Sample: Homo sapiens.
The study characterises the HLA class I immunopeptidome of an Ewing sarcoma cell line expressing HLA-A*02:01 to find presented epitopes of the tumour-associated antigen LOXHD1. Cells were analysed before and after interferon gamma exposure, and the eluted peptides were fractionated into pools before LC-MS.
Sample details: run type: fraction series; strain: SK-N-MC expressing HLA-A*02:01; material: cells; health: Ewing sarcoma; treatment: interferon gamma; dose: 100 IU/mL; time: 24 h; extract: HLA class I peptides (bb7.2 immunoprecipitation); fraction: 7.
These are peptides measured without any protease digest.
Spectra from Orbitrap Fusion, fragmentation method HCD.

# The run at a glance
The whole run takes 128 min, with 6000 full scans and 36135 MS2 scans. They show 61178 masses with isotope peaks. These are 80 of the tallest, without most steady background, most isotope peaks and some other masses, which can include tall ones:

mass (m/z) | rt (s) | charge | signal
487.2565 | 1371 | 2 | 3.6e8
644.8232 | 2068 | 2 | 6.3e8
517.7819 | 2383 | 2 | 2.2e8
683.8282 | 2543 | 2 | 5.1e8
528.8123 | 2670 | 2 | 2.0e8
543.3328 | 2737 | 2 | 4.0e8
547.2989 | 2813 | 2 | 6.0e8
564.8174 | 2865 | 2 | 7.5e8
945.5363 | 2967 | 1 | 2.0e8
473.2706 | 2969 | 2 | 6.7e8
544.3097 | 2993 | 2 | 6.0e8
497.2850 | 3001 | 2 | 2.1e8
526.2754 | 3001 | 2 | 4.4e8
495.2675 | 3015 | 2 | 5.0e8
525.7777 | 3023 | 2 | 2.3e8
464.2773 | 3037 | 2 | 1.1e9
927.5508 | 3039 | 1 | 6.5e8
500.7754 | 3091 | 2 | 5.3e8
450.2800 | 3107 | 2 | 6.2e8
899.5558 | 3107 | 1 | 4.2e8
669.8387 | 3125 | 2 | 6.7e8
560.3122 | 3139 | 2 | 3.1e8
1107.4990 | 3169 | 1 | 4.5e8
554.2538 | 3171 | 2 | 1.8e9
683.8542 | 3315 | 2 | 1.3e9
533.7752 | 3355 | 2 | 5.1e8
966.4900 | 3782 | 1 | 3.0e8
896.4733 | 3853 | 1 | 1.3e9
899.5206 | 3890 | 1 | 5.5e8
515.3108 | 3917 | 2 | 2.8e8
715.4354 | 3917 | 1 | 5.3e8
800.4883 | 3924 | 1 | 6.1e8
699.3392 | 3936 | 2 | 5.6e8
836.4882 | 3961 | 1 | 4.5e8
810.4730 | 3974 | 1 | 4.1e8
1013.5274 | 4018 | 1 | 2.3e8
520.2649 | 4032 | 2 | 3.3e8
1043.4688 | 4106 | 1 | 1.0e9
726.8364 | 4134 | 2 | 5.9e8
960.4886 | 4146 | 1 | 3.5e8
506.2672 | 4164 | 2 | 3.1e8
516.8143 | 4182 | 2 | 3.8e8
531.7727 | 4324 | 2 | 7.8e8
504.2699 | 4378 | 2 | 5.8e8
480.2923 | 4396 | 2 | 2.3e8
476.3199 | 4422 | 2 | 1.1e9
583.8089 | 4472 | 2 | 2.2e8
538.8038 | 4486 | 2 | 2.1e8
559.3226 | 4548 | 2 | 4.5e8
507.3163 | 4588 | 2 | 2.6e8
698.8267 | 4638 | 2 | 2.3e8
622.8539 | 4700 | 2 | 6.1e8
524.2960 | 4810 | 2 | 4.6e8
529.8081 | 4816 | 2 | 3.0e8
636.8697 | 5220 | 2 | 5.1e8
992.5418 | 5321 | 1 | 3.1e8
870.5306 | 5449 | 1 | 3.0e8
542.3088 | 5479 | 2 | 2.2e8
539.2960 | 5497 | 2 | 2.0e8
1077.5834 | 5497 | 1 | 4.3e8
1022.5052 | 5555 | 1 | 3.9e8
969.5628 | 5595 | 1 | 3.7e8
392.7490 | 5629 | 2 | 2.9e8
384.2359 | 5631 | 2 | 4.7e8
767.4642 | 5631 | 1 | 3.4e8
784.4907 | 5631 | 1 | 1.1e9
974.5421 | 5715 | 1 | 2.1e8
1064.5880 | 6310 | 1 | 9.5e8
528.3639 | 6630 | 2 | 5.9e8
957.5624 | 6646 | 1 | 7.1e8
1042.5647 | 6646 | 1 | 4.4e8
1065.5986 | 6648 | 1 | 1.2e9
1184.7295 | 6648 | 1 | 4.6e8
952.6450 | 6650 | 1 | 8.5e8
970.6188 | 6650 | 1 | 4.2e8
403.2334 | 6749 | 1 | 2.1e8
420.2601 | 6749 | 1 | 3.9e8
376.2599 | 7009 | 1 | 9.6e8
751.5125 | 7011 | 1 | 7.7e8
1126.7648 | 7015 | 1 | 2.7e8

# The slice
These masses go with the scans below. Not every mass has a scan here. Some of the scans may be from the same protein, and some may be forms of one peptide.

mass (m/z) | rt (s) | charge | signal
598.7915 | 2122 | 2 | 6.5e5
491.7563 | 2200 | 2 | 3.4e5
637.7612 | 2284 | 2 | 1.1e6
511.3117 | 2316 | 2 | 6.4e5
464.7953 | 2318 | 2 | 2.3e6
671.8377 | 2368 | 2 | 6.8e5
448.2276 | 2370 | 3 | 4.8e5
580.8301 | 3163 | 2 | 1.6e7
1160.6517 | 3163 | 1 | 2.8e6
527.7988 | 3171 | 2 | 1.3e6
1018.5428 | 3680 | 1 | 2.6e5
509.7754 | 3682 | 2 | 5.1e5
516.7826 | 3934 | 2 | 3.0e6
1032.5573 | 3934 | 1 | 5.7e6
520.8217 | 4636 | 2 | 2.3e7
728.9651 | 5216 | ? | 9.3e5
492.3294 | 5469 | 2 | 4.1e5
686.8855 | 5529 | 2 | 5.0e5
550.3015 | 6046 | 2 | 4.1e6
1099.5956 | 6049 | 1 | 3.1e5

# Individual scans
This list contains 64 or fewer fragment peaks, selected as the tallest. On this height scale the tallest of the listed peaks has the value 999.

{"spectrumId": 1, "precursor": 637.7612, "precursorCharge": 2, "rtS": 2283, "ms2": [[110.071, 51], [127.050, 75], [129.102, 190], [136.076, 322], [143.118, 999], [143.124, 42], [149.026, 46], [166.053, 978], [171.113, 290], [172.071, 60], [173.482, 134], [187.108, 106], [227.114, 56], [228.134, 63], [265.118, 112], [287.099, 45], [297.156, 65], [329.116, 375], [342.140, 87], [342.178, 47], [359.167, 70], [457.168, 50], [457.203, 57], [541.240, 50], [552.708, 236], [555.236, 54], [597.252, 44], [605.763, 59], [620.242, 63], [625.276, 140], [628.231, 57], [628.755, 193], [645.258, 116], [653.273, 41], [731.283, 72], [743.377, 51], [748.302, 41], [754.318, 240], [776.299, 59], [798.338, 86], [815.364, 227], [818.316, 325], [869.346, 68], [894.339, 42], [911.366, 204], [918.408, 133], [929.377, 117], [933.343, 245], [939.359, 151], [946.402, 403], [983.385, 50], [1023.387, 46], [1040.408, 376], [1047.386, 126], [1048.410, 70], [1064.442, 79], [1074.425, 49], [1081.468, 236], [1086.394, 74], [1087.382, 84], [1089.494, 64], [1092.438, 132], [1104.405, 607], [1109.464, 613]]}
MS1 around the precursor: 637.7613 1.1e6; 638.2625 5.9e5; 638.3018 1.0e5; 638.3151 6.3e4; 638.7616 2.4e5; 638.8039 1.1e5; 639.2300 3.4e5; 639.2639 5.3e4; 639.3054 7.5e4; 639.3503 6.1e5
Top hit: GLGNDSRDMYM(ox) (prob. 99%)
Identified fragments:
136.08	immonium Y
143.12	a_2
166.05	y_1
171.11	b_2
172.07	int GN
228.13	b_3
265.12	y_2-CH4SO
287.10	int GND
329.12	y_2
342.18	b_4
359.17	int DSR
457.20	b_5
552.71	y_9^2
555.24	b_10^2
605.76	precursor-CH4SO^2
628.76	precursor-H2O^2
731.28	y_5
754.32	y_6-CH4SO
798.34	b_8-NH3
815.36	b_8
818.32	y_6
869.35	y_7-CH4SO
918.41	a_9
929.38	b_9-NH3
933.34	y_7
946.40	b_9
983.39	y_8-CH4SO
1040.41	y_9-CH4SO
1047.39	y_8
1081.47	a_10
1086.39	y_9-H2O
1087.38	y_9-NH3
1092.44	b_10-NH3
1104.41	y_9
1109.46	b_10

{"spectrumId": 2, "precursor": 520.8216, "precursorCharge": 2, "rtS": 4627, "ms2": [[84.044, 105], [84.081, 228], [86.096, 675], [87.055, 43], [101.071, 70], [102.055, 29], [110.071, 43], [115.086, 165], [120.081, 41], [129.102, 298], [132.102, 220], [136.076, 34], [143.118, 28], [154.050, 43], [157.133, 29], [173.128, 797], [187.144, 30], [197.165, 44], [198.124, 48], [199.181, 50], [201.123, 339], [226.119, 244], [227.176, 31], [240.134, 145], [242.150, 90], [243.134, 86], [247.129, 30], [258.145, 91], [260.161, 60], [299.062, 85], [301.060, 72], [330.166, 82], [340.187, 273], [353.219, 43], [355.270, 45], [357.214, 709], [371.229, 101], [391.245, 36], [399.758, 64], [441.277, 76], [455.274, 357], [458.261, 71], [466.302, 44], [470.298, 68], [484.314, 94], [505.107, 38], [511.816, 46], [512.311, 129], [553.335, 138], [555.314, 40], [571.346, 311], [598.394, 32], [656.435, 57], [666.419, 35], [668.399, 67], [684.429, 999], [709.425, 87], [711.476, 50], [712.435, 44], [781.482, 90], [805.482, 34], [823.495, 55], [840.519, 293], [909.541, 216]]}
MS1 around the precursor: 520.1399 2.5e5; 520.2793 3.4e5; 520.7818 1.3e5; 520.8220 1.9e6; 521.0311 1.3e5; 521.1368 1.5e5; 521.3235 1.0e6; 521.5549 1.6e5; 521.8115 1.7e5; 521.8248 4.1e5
Top hit: SLEKILPQL (prob. 99%)
Identified fragments:
84.04	immonium E-H2O
84.08	immonium K-NH3
86.10	immonium L/I
101.07	immonium Q
102.06	immonium E
132.10	y_1
173.13	a_2
198.12	int PQ-CO
199.18	int IL-CO
201.12	b_2
226.12	int PQ
227.18	int IL
240.13	int EK-H2O
242.15	y_2-H2O
243.13	y_2-NH3
258.15	int EK
260.16	y_2
330.17	b_3
340.19	y_3-NH3
353.22	int LEK-H2O
355.27	int KIL
357.21	y_3
371.23	int LEK
391.25	b_7^2
455.27	b_8^2
458.26	b_4
470.30	y_4
484.31	int LEKI
511.82	precursor-H2O^2
512.31	precursor-NH3^2
553.34	b_5-H2O
571.35	b_5
656.44	a_6
666.42	b_6-H2O
684.43	b_6
711.48	y_6
781.48	b_7
823.50	y_7-NH3
840.52	y_7
909.54	b_8

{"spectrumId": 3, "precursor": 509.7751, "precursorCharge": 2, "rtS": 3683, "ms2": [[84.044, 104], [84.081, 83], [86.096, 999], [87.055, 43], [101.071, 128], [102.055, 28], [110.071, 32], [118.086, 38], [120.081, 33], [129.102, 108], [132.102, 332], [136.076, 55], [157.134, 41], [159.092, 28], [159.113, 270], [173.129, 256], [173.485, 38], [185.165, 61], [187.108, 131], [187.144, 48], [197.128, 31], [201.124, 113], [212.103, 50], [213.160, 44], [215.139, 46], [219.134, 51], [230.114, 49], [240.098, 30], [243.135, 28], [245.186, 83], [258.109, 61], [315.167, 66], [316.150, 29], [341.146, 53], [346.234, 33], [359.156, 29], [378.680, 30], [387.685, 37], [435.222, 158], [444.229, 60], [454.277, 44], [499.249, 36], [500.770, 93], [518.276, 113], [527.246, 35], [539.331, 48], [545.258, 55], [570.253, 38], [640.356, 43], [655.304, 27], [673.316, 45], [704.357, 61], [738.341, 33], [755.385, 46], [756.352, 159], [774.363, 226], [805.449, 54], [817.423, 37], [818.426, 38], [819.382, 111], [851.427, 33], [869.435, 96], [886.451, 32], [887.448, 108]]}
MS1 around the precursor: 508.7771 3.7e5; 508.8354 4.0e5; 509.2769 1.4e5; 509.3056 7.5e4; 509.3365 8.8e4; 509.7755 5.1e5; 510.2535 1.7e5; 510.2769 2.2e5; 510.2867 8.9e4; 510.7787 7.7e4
Top hit: SVQETQTLL (prob. 98%)
Identified fragments:
84.04	immonium E-H2O
86.10	immonium L/I
101.07	immonium Q
102.06	immonium E
132.10	y_1
159.11	a_2
187.11	b_2
187.14	int TL-CO
197.13	int TL-H2O
212.10	int TQ-H2O
215.14	int TL
230.11	int TQ
240.10	int QE-H2O
245.19	y_2
258.11	int QE
315.17	b_3
341.15	int QET-H2O
346.23	y_3
359.16	int QET
500.77	precursor-H2O^2
527.25	b_5-H2O
545.26	b_5
655.30	b_6-H2O
673.32	b_6
756.35	b_7-H2O
774.36	b_7
869.44	b_8-H2O
887.45	b_8

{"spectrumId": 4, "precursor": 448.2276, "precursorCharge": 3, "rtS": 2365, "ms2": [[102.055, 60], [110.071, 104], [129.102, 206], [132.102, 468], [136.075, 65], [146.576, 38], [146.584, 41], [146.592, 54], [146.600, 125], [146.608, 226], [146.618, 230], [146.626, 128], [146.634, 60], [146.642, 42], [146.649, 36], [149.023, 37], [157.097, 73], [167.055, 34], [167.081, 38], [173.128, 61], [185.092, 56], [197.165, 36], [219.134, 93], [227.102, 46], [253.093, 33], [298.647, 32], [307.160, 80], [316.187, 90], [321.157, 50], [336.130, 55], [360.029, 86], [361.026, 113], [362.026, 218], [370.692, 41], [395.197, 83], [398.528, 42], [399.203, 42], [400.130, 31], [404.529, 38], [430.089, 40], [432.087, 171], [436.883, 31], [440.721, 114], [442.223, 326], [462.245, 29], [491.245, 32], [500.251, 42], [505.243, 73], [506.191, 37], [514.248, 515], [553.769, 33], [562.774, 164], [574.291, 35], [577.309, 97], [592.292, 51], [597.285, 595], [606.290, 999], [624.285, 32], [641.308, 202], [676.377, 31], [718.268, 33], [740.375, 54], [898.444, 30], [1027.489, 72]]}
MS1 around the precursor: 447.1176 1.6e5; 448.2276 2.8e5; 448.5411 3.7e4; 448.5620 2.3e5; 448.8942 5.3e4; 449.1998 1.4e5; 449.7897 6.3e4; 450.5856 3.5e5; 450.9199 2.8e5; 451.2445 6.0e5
Top hit: KLM(ox)DHVGTEPSI (prob. 99%)
Identified fragments:
102.06	immonium E
110.07	immonium H
129.10	int VG-CO
132.10	y_1
157.10	int VG
167.08	int PS-H2O
185.09	int PS
219.13	y_2
227.10	int EP
253.09	int DH
316.19	y_3
321.16	b_5^2
370.69	b_6^2
399.20	b_7^2
400.13	int M(ox)DH
440.72	b_8-H2O^2
442.22	precursor-H2O^3
505.24	b_9-H2O^2
514.25	b_9^2
553.77	b_10-H2O^2
562.77	b_10^2
577.31	b_5-CH4SO
597.29	b_11-H2O^2
606.29	b_11^2
624.29	b_5-NH3
641.31	b_5
676.38	b_6-CH4SO
740.38	b_6
898.44	b_8
1027.49	b_9

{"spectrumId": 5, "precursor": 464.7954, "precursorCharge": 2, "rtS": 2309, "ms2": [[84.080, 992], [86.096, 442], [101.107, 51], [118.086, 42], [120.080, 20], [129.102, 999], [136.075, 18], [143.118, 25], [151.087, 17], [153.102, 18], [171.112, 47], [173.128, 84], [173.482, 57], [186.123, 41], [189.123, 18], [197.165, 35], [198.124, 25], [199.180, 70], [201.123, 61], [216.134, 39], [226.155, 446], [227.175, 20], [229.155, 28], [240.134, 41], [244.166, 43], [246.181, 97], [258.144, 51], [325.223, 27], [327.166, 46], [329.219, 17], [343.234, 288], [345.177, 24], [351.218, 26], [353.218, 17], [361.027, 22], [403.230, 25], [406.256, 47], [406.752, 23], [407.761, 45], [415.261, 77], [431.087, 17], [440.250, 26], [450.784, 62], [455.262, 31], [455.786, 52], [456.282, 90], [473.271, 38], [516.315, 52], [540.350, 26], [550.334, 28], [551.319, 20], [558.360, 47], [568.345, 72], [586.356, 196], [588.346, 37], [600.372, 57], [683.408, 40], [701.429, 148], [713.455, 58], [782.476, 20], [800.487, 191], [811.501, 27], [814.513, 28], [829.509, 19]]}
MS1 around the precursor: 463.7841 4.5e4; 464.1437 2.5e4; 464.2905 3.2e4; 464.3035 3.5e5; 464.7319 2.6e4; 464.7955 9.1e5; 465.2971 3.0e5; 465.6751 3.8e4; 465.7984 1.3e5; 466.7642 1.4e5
Top hit: KSLGSLPKV (prob. 99%)
Identified fragments:
84.08	immonium K-NH3
86.10	immonium L/I
101.11	a_1
118.09	y_1
198.12	b_2-H2O
216.13	b_2
229.16	y_2-NH3
240.13	int SLG-H2O
246.18	y_2
258.14	int SLG
325.22	y_3-H2O
329.22	b_3
343.23	y_3
345.18	int SLGS
406.26	b_8^2
455.26	b_5-H2O
455.79	precursor-H2O^2
456.28	precursor-NH3^2
473.27	b_5
558.36	a_6
568.35	b_6-H2O
586.36	b_6
600.37	y_6
683.41	b_7
713.46	y_7
782.48	y_8-H2O
800.49	y_8
811.50	b_8

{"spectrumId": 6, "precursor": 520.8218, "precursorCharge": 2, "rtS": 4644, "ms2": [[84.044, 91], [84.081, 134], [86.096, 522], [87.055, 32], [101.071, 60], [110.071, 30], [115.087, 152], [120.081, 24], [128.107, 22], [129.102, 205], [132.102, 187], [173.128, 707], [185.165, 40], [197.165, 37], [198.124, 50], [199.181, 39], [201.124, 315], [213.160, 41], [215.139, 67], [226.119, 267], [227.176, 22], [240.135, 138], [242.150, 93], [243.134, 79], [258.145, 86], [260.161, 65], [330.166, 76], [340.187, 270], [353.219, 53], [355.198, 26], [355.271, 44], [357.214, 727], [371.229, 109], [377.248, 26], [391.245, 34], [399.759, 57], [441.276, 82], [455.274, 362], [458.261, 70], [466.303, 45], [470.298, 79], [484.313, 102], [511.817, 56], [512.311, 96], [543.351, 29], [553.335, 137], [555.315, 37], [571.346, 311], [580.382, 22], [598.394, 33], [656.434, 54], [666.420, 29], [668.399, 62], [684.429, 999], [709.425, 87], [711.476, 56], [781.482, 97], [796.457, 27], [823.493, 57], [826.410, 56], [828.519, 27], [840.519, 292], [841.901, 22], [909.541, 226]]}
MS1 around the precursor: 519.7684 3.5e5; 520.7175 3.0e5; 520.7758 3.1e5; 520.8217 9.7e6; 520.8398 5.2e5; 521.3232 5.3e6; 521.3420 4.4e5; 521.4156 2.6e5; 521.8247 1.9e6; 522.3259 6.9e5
Same precursor as scan 2 and at about the same time. Shared peaks include that scan's b_8, b_8^2, y_1, y_2, y_3, y_4, y_6 and y_7.
Top hit: SLEKILPQL (prob. 99%)
Identified fragments:
84.04	immonium E-H2O
84.08	immonium K-NH3
86.10	immonium L/I
101.07	immonium Q
132.10	y_1
173.13	a_2
198.12	int PQ-CO
199.18	int IL-CO
201.12	b_2
226.12	int PQ
227.18	int IL
240.14	int EK-H2O
242.15	y_2-H2O
243.13	y_2-NH3
258.15	int EK
260.16	y_2
330.17	b_3
340.19	y_3-NH3
353.22	int LEK-H2O
355.27	int KIL
357.21	y_3
371.23	int LEK
391.25	b_7^2
455.27	b_8^2
458.26	b_4
470.30	y_4
484.31	int LEKI
511.82	precursor-H2O^2
512.31	precursor-NH3^2
543.35	a_5
553.34	b_5-H2O
571.35	b_5
656.43	a_6
666.42	b_6-H2O
684.43	b_6
711.48	y_6
781.48	b_7
823.49	y_7-NH3
840.52	y_7
909.54	b_8

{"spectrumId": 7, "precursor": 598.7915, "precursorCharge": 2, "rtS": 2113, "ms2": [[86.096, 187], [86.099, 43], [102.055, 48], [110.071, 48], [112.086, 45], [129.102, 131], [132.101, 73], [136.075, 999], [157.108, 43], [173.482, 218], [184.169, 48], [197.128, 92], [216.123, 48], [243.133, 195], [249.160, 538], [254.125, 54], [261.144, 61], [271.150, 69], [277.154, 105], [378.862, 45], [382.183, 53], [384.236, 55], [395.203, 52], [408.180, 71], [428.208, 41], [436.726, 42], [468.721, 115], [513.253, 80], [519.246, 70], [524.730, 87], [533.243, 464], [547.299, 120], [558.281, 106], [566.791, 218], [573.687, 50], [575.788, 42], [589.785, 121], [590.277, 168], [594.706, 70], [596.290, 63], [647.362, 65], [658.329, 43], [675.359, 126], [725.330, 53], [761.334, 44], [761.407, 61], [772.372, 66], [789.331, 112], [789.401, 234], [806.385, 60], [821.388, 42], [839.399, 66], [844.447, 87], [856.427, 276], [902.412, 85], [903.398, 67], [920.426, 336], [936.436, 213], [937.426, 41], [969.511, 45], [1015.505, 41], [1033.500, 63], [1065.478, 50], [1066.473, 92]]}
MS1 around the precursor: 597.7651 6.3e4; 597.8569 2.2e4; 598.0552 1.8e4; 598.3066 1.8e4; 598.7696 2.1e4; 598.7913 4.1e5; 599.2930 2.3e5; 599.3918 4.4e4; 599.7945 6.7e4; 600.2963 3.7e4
Top hit: YLNRQNM(ox)EL (prob. 99%)
Identified fragments:
86.10	immonium L/I
102.06	immonium E
112.09	immonium R-NH3
132.10	y_1
136.08	immonium Y
243.13	y_2-H2O
249.16	a_2
261.14	y_2
271.15	int NR
277.15	b_2
384.24	int LNR
395.20	b_6^2
408.18	y_3
468.72	b_7^2
513.25	int NRQN
524.73	b_8-NH3^2
533.24	b_8^2
547.30	b_4
566.79	precursor-CH4SO^2
589.79	precursor-H2O^2
590.28	precursor-NH3^2
647.36	a_5
658.33	b_5-NH3
675.36	b_5
761.41	a_6
772.37	b_6-NH3
789.40	b_6
806.39	y_6
856.43	y_7-CH4SO
902.41	y_7-H2O
903.40	y_7-NH3
920.43	y_7
936.44	b_7
969.51	y_8-CH4SO
1015.51	y_8-H2O
1033.50	y_8
1065.48	b_8

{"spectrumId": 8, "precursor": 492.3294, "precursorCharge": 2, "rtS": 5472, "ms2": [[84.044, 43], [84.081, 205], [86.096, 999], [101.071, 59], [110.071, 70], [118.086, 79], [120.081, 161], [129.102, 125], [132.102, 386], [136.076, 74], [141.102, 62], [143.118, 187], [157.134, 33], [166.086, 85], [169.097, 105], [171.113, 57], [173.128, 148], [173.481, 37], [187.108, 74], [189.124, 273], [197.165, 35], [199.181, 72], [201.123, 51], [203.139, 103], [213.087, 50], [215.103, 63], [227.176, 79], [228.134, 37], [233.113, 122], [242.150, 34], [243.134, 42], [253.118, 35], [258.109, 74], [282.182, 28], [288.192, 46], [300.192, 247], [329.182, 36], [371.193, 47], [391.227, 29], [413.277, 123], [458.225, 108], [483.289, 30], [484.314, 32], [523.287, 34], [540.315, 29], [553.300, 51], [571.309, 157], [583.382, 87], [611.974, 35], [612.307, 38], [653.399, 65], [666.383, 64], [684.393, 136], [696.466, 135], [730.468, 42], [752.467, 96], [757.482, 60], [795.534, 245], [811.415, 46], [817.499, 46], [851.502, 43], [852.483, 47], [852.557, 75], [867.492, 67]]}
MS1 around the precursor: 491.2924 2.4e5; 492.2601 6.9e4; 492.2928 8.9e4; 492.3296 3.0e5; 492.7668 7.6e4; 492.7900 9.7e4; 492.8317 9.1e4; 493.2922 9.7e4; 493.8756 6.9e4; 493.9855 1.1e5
Top hit: KLLEVLVGI (prob. 85%); LSVLLGLVLG (prob. 10%)
Identified fragments for the leading candidate:
84.04	immonium E-H2O
84.08	immonium K-NH3
86.10	immonium L/I
132.10	y_1
171.11	y_2-H2O
189.12	y_2
288.19	y_3
484.31	b_4
583.38	b_5
696.47	b_6
795.53	b_7
852.56	b_8

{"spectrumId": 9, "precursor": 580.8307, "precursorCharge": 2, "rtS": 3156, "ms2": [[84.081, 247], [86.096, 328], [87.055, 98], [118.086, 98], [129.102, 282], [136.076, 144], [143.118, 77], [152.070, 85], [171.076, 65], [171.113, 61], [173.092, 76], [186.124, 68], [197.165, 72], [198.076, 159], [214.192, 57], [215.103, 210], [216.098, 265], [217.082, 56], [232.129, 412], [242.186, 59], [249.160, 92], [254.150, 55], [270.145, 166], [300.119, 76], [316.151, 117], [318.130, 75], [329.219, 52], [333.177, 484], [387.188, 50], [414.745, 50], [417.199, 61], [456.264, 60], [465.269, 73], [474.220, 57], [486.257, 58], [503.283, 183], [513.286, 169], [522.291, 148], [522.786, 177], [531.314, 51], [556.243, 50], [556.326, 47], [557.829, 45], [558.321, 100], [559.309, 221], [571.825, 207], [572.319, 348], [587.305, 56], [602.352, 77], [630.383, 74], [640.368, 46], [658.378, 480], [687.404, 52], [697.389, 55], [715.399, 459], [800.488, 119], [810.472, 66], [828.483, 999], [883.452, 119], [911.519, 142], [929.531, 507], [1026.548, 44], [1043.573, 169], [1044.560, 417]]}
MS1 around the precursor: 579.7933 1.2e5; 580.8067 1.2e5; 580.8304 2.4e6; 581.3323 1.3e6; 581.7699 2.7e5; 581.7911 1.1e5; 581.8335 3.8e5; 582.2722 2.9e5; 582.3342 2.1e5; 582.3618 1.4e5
Top hit: KISTEVGITNV (prob. 99%)
Identified fragments:
84.08	immonium K-NH3
86.10	immonium L/I
87.06	immonium N
118.09	y_1
143.12	int GI-CO
171.11	int GI
214.19	a_2
215.10	y_2-NH3
216.10	int TN
232.13	y_2
242.19	b_2
300.12	int STE-H2O
316.15	y_3-NH3
318.13	int STE
329.22	b_3
333.18	y_3
387.19	int TEVG
414.75	b_8^2
417.20	int STEV
456.26	b_9-H2O^2
465.27	b_9^2
486.26	y_5-NH3
503.28	y_5
513.29	b_10-H2O^2
522.29	b_10^2
531.31	a_5
559.31	b_5
571.83	precursor-H2O^2
572.32	precursor-NH3^2
602.35	y_6
630.38	a_6
640.37	b_6-H2O
658.38	b_6
687.40	a_7
697.39	b_7-H2O
715.40	b_7
800.49	a_8
810.47	b_8-H2O
828.48	b_8
911.52	b_9-H2O
929.53	b_9
1026.55	b_10-NH3
1043.57	b_10

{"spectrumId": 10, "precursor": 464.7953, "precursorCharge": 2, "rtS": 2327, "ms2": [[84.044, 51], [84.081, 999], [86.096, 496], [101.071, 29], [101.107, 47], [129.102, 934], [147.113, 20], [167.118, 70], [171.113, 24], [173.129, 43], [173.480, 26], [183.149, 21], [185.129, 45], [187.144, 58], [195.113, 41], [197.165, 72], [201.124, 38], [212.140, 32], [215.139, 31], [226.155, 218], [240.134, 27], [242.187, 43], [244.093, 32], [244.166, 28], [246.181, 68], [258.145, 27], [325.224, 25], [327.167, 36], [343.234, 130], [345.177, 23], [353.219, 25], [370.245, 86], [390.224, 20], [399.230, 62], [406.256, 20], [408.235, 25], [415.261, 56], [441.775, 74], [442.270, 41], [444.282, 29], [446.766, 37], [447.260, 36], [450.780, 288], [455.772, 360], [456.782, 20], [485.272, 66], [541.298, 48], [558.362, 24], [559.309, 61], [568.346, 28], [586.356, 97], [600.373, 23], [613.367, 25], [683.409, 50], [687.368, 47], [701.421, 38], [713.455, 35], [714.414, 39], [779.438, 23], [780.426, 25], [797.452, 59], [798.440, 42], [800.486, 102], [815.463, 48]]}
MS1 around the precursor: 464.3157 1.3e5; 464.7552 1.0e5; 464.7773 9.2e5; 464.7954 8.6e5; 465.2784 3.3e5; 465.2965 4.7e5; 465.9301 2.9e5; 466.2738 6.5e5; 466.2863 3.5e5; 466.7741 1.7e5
Same precursor as scan 5 and at about the same time. Recurring here: scan 5's b_6, b_7, b_8^2, y_2, y_3, y_6, y_7 and y_8.
Top hit: KSLGSLPKV (prob. 99%)
Identified fragments:
84.08	immonium K-NH3
86.10	immonium L/I
101.11	a_1
246.18	y_2
325.22	y_3-H2O
343.23	y_3
406.26	b_8^2
558.36	a_6
568.35	b_6-H2O
586.36	b_6
600.37	y_6
683.41	b_7
713.46	y_7
800.49	y_8

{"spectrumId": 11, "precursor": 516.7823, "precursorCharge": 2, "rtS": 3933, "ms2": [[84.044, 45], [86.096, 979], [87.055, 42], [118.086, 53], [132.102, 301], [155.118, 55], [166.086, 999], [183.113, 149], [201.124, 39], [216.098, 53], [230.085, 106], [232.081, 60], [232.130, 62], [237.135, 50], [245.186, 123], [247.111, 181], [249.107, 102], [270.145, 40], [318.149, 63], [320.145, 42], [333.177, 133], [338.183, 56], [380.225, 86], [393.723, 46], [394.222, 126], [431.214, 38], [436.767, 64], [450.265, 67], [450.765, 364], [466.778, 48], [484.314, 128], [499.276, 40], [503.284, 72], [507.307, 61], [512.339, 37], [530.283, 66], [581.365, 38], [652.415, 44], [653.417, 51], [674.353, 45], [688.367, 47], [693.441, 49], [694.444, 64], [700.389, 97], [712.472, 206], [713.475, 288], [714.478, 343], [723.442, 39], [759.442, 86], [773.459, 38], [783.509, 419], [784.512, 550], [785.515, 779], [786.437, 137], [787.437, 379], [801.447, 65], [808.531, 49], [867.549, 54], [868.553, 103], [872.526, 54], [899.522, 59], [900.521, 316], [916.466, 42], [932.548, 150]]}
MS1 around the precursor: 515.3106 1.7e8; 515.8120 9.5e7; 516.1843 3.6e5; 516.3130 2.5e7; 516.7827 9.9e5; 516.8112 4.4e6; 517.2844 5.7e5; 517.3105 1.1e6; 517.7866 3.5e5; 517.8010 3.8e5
Against scan 9, this peptide measures about 128.10 Da lighter. Recurring here: scan 9's y_1, y_2, y_3 and y_5. Moved by the same mass: that scan's b_3 to 201.12 (b_2 here), b_5 to 431.21 (b_4 here), b_6 to 530.28 (b_5 here), b_8 to 700.39 (b_7 here).
Top hit: ISTEVGITNV (prob. 99%)
Identified fragments:
84.04	immonium E-H2O
86.10	immonium L/I
87.06	immonium N
118.09	y_1
183.11	b_2-H2O
201.12	b_2
232.13	y_2
333.18	y_3
431.21	b_4
503.28	y_5
530.28	b_5
700.39	b_7

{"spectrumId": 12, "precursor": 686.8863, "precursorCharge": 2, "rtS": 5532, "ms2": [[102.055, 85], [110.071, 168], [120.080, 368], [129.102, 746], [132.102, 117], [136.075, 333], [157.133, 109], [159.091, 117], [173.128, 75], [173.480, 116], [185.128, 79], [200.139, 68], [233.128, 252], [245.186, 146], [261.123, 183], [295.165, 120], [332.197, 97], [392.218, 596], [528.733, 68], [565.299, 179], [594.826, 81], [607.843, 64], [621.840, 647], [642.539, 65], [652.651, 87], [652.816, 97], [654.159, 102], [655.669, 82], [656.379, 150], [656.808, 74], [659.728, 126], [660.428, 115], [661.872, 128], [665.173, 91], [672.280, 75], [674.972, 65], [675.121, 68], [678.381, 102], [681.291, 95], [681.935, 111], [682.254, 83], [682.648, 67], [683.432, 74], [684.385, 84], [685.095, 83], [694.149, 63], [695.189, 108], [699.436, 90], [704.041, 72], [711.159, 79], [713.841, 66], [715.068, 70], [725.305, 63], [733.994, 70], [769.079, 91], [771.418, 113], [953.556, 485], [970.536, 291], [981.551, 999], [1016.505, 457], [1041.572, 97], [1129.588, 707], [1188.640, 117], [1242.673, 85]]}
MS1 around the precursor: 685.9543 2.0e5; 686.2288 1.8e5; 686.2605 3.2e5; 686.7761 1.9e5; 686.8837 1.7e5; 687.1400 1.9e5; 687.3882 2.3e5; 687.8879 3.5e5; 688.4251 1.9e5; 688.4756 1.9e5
Top hit: ALFAPRDPIPYL (prob. 99%)
Identified fragments:
120.08	immonium F
132.10	y_1
136.08	immonium Y
157.13	a_2
185.13	b_2
295.17	y_2
332.20	b_3
392.22	y_3
594.83	y_10^2
771.42	b_7
953.56	a_9
970.54	y_8
981.55	b_9
1041.57	y_9
1188.64	y_10
Probably co-isolated: KLWEVSSGELLL (2+), giving y_2 245.19, b_5 656.38, b_9 1016.51, b_10 1129.59, b_11 1242.67

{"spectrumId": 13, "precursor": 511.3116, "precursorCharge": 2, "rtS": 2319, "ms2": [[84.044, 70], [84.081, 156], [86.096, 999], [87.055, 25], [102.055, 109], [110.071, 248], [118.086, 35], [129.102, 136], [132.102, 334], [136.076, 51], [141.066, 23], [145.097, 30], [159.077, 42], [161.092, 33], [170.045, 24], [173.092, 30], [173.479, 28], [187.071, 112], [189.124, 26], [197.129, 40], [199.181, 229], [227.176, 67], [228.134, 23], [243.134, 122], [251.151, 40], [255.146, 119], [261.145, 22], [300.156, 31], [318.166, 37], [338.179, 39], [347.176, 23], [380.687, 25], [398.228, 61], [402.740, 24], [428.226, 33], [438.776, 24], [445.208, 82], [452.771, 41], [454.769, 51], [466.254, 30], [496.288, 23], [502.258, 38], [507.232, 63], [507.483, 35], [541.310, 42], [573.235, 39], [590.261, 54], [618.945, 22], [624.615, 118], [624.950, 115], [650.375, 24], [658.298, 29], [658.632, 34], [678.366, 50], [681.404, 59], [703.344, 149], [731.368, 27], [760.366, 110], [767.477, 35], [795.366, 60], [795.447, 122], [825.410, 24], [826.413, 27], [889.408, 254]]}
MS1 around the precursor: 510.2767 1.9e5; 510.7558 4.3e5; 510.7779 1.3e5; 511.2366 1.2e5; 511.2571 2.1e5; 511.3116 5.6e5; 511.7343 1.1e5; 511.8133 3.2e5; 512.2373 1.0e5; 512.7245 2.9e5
Top hit: LLNGKQIHV (prob. 99%)
Identified fragments:
84.04	immonium Q-NH3
84.08	immonium K-NH3
86.10	immonium L/I
87.06	immonium N
110.07	immonium H
118.09	y_1
199.18	a_2
227.18	b_2
255.15	y_2
398.23	y_7^2
428.23	int NGKQ
452.77	b_8^2
454.77	y_8^2
496.29	y_4
681.40	y_6
767.48	b_7
795.45	y_7

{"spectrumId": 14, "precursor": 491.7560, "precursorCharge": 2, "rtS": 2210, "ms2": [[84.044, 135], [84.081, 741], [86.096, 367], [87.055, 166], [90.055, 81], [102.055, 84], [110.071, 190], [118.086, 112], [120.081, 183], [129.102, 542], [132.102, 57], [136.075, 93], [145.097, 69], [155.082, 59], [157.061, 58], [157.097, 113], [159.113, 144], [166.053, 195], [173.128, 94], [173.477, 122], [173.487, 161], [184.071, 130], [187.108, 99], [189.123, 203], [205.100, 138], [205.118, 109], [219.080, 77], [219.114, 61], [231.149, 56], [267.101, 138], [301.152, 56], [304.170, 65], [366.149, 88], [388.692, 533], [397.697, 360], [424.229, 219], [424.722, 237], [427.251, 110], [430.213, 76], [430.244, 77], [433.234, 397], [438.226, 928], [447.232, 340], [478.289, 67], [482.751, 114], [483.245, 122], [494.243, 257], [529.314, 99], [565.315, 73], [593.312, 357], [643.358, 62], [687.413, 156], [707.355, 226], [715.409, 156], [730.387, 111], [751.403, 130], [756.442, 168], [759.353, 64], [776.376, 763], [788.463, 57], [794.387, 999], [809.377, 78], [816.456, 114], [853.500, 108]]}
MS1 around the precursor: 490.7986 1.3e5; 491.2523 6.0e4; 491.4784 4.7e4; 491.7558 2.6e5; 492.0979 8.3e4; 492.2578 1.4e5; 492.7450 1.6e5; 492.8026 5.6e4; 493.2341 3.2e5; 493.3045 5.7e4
Top hit: KM(ox)AFVNSVA (prob. 99%)
Identified fragments:
84.08	immonium K-NH3
87.06	immonium N
90.06	y_1
120.08	immonium F
159.11	int SV-CO
187.11	int SV
189.12	y_2
219.08	int M(ox)A
219.11	int AF
301.15	int VNS
366.15	int M(ox)AF
388.69	b_7-H2O^2
397.70	b_7^2
430.24	b_4-CH4SO
438.23	b_8-H2O^2
447.23	b_8^2
482.75	precursor-H2O^2
483.25	precursor-NH3^2
494.24	b_4
529.31	b_5-CH4SO
565.32	a_5
593.31	b_5
643.36	b_6-CH4SO
707.36	b_6
730.39	b_7-CH4SO
776.38	b_7-H2O
794.39	b_7

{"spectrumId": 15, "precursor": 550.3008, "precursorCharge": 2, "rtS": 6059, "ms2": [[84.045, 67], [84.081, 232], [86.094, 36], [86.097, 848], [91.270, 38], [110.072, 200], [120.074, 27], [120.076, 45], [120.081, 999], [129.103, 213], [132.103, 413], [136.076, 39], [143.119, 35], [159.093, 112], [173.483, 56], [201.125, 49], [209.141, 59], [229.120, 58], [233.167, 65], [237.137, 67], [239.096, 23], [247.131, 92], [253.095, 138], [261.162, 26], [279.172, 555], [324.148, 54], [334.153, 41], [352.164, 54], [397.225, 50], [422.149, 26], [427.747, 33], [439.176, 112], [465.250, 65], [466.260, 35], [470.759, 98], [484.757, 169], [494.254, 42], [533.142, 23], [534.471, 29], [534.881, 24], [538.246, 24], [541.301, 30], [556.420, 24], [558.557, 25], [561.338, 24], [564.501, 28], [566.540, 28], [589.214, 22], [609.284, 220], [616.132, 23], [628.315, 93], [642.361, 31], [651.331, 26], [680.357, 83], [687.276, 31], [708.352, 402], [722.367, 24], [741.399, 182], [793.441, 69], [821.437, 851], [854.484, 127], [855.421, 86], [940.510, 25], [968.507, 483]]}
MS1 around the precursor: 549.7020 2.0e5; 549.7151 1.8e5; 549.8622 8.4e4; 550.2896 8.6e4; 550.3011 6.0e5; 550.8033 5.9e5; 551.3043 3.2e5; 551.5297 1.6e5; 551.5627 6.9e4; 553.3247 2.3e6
Top hit: GLWHDVIFI (prob. 99%)
Identified fragments:
86.10	immonium L/I
110.07	immonium H
120.08	immonium F
132.10	y_1
143.12	a_2
159.09	immonium W
253.10	int HD
261.16	y_2-H2O
279.17	y_2
324.15	int WH
352.16	int HDV
439.18	int WHD
465.25	y_7^2
466.26	a_4
484.76	b_8^2
494.25	b_4
538.25	int WHDV
541.30	precursor-H2O^2
609.28	b_5
680.36	a_6
708.35	b_6
793.44	a_7
821.44	b_7
940.51	a_8
968.51	b_8

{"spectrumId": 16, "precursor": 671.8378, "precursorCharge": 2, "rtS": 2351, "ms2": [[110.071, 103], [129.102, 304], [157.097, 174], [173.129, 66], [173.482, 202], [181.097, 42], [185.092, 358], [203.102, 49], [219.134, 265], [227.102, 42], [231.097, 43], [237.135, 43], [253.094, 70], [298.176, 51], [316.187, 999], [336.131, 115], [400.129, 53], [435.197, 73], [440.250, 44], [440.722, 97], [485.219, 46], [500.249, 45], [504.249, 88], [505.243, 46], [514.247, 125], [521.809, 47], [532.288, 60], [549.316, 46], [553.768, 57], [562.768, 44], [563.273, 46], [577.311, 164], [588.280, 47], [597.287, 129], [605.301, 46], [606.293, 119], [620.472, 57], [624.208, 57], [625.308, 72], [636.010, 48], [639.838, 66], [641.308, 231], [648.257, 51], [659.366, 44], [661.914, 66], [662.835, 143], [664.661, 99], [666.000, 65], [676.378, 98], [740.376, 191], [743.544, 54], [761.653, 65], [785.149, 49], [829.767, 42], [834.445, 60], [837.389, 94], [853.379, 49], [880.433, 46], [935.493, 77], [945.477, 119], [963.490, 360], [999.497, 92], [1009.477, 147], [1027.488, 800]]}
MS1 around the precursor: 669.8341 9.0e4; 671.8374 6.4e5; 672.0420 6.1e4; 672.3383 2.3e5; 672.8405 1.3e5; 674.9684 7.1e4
The same neutral mass as scan 4, at another charge and at about the same time. Recurring here: that scan's b_5, b_6, b_9, b_9^2, b_10^2, b_11^2, y_2 and y_3.
Top hit: KLM(ox)DHVGTEPSI (prob. 99%)
Identified fragments:
110.07	immonium H
129.10	int VG-CO
157.10	int VG
185.09	int PS
203.10	int TE-CO
219.13	y_2
227.10	int EP
231.10	int TE
237.14	int HV
253.09	int DH
298.18	y_3-H2O
316.19	y_3
400.13	int M(ox)DH
440.25	b_4-CH4SO
440.72	b_8-H2O^2
504.25	b_4
505.24	b_9-H2O^2
514.25	b_9^2
553.77	b_10-H2O^2
562.77	b_10^2
563.27	b_10^2 13C
577.31	b_5-CH4SO
597.29	b_11-H2O^2
606.29	b_11^2
639.84	precursor-CH4SO^2
641.31	b_5
662.84	precursor-H2O^2
676.38	b_6-CH4SO
740.38	b_6
834.45	b_8-CH4SO
880.43	b_8-H2O
963.49	b_9-CH4SO
999.50	a_9
1009.48	b_9-H2O
1027.49	b_9

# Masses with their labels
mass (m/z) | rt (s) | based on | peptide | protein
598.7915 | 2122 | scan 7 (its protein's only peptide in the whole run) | YLNRQNM(ox)EL | PIBF1 (rests on one peptide)
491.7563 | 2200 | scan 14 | KM(ox)AFVNSVA | ELOA
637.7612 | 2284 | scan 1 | GLGNDSRDMYM(ox) | SNRNP70
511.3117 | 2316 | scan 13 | LLNGKQIHV | INTU
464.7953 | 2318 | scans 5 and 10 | KSLGSLPKV | ELOA
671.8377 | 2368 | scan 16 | KLM(ox)DHVGTEPSI | RPN2
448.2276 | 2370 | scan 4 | KLM(ox)DHVGTEPSI | RPN2
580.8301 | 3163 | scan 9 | KISTEVGITNV | RPN2
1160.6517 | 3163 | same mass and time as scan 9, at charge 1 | KISTEVGITNV | RPN2
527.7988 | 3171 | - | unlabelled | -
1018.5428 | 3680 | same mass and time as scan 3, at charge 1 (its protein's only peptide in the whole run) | SVQETQTLL | MSANTD4 (rests on one peptide)
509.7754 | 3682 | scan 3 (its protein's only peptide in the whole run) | SVQETQTLL | MSANTD4 (rests on one peptide)
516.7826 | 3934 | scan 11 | ISTEVGITNV | RPN2
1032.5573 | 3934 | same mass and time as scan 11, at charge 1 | ISTEVGITNV | RPN2
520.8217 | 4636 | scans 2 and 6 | SLEKILPQL | IFIT3
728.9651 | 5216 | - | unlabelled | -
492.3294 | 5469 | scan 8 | KLLEVLVGI | INTU
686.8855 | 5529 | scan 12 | ALFAPRDPIPYL | SNRNP70
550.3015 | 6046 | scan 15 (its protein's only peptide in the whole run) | GLWHDVIFI | LAMA4 (rests on one peptide)
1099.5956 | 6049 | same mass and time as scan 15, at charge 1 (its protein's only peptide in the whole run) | GLWHDVIFI | LAMA4 (rests on one peptide)

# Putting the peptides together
- Scans 1 and 12: 2 peptides of U1 small nuclear ribonucleoprotein 70 kDa (SNRNP70, P08621). These scans cover residues 11-22 and 405-415 of its 437 residues.
- Scans 4, 9, 11 and 16: 3 peptides of Dolichyl-diphosphooligosaccharide--protein glycosyltransferase subunit 2 (RPN2, P04844). These scans cover residues 217-228 and 368-378 of its 631 residues.
- Scans 5, 10 and 14: 2 peptides of Elongin-A (ELOA, Q14241). These scans cover residues 383-391 and 662-670 of its 772 residues.
- Scans 8 and 13: 2 peptides of Protein inturned (INTU, Q9ULD6). These scans cover residues 180-188 and 368-376 of its 942 residues.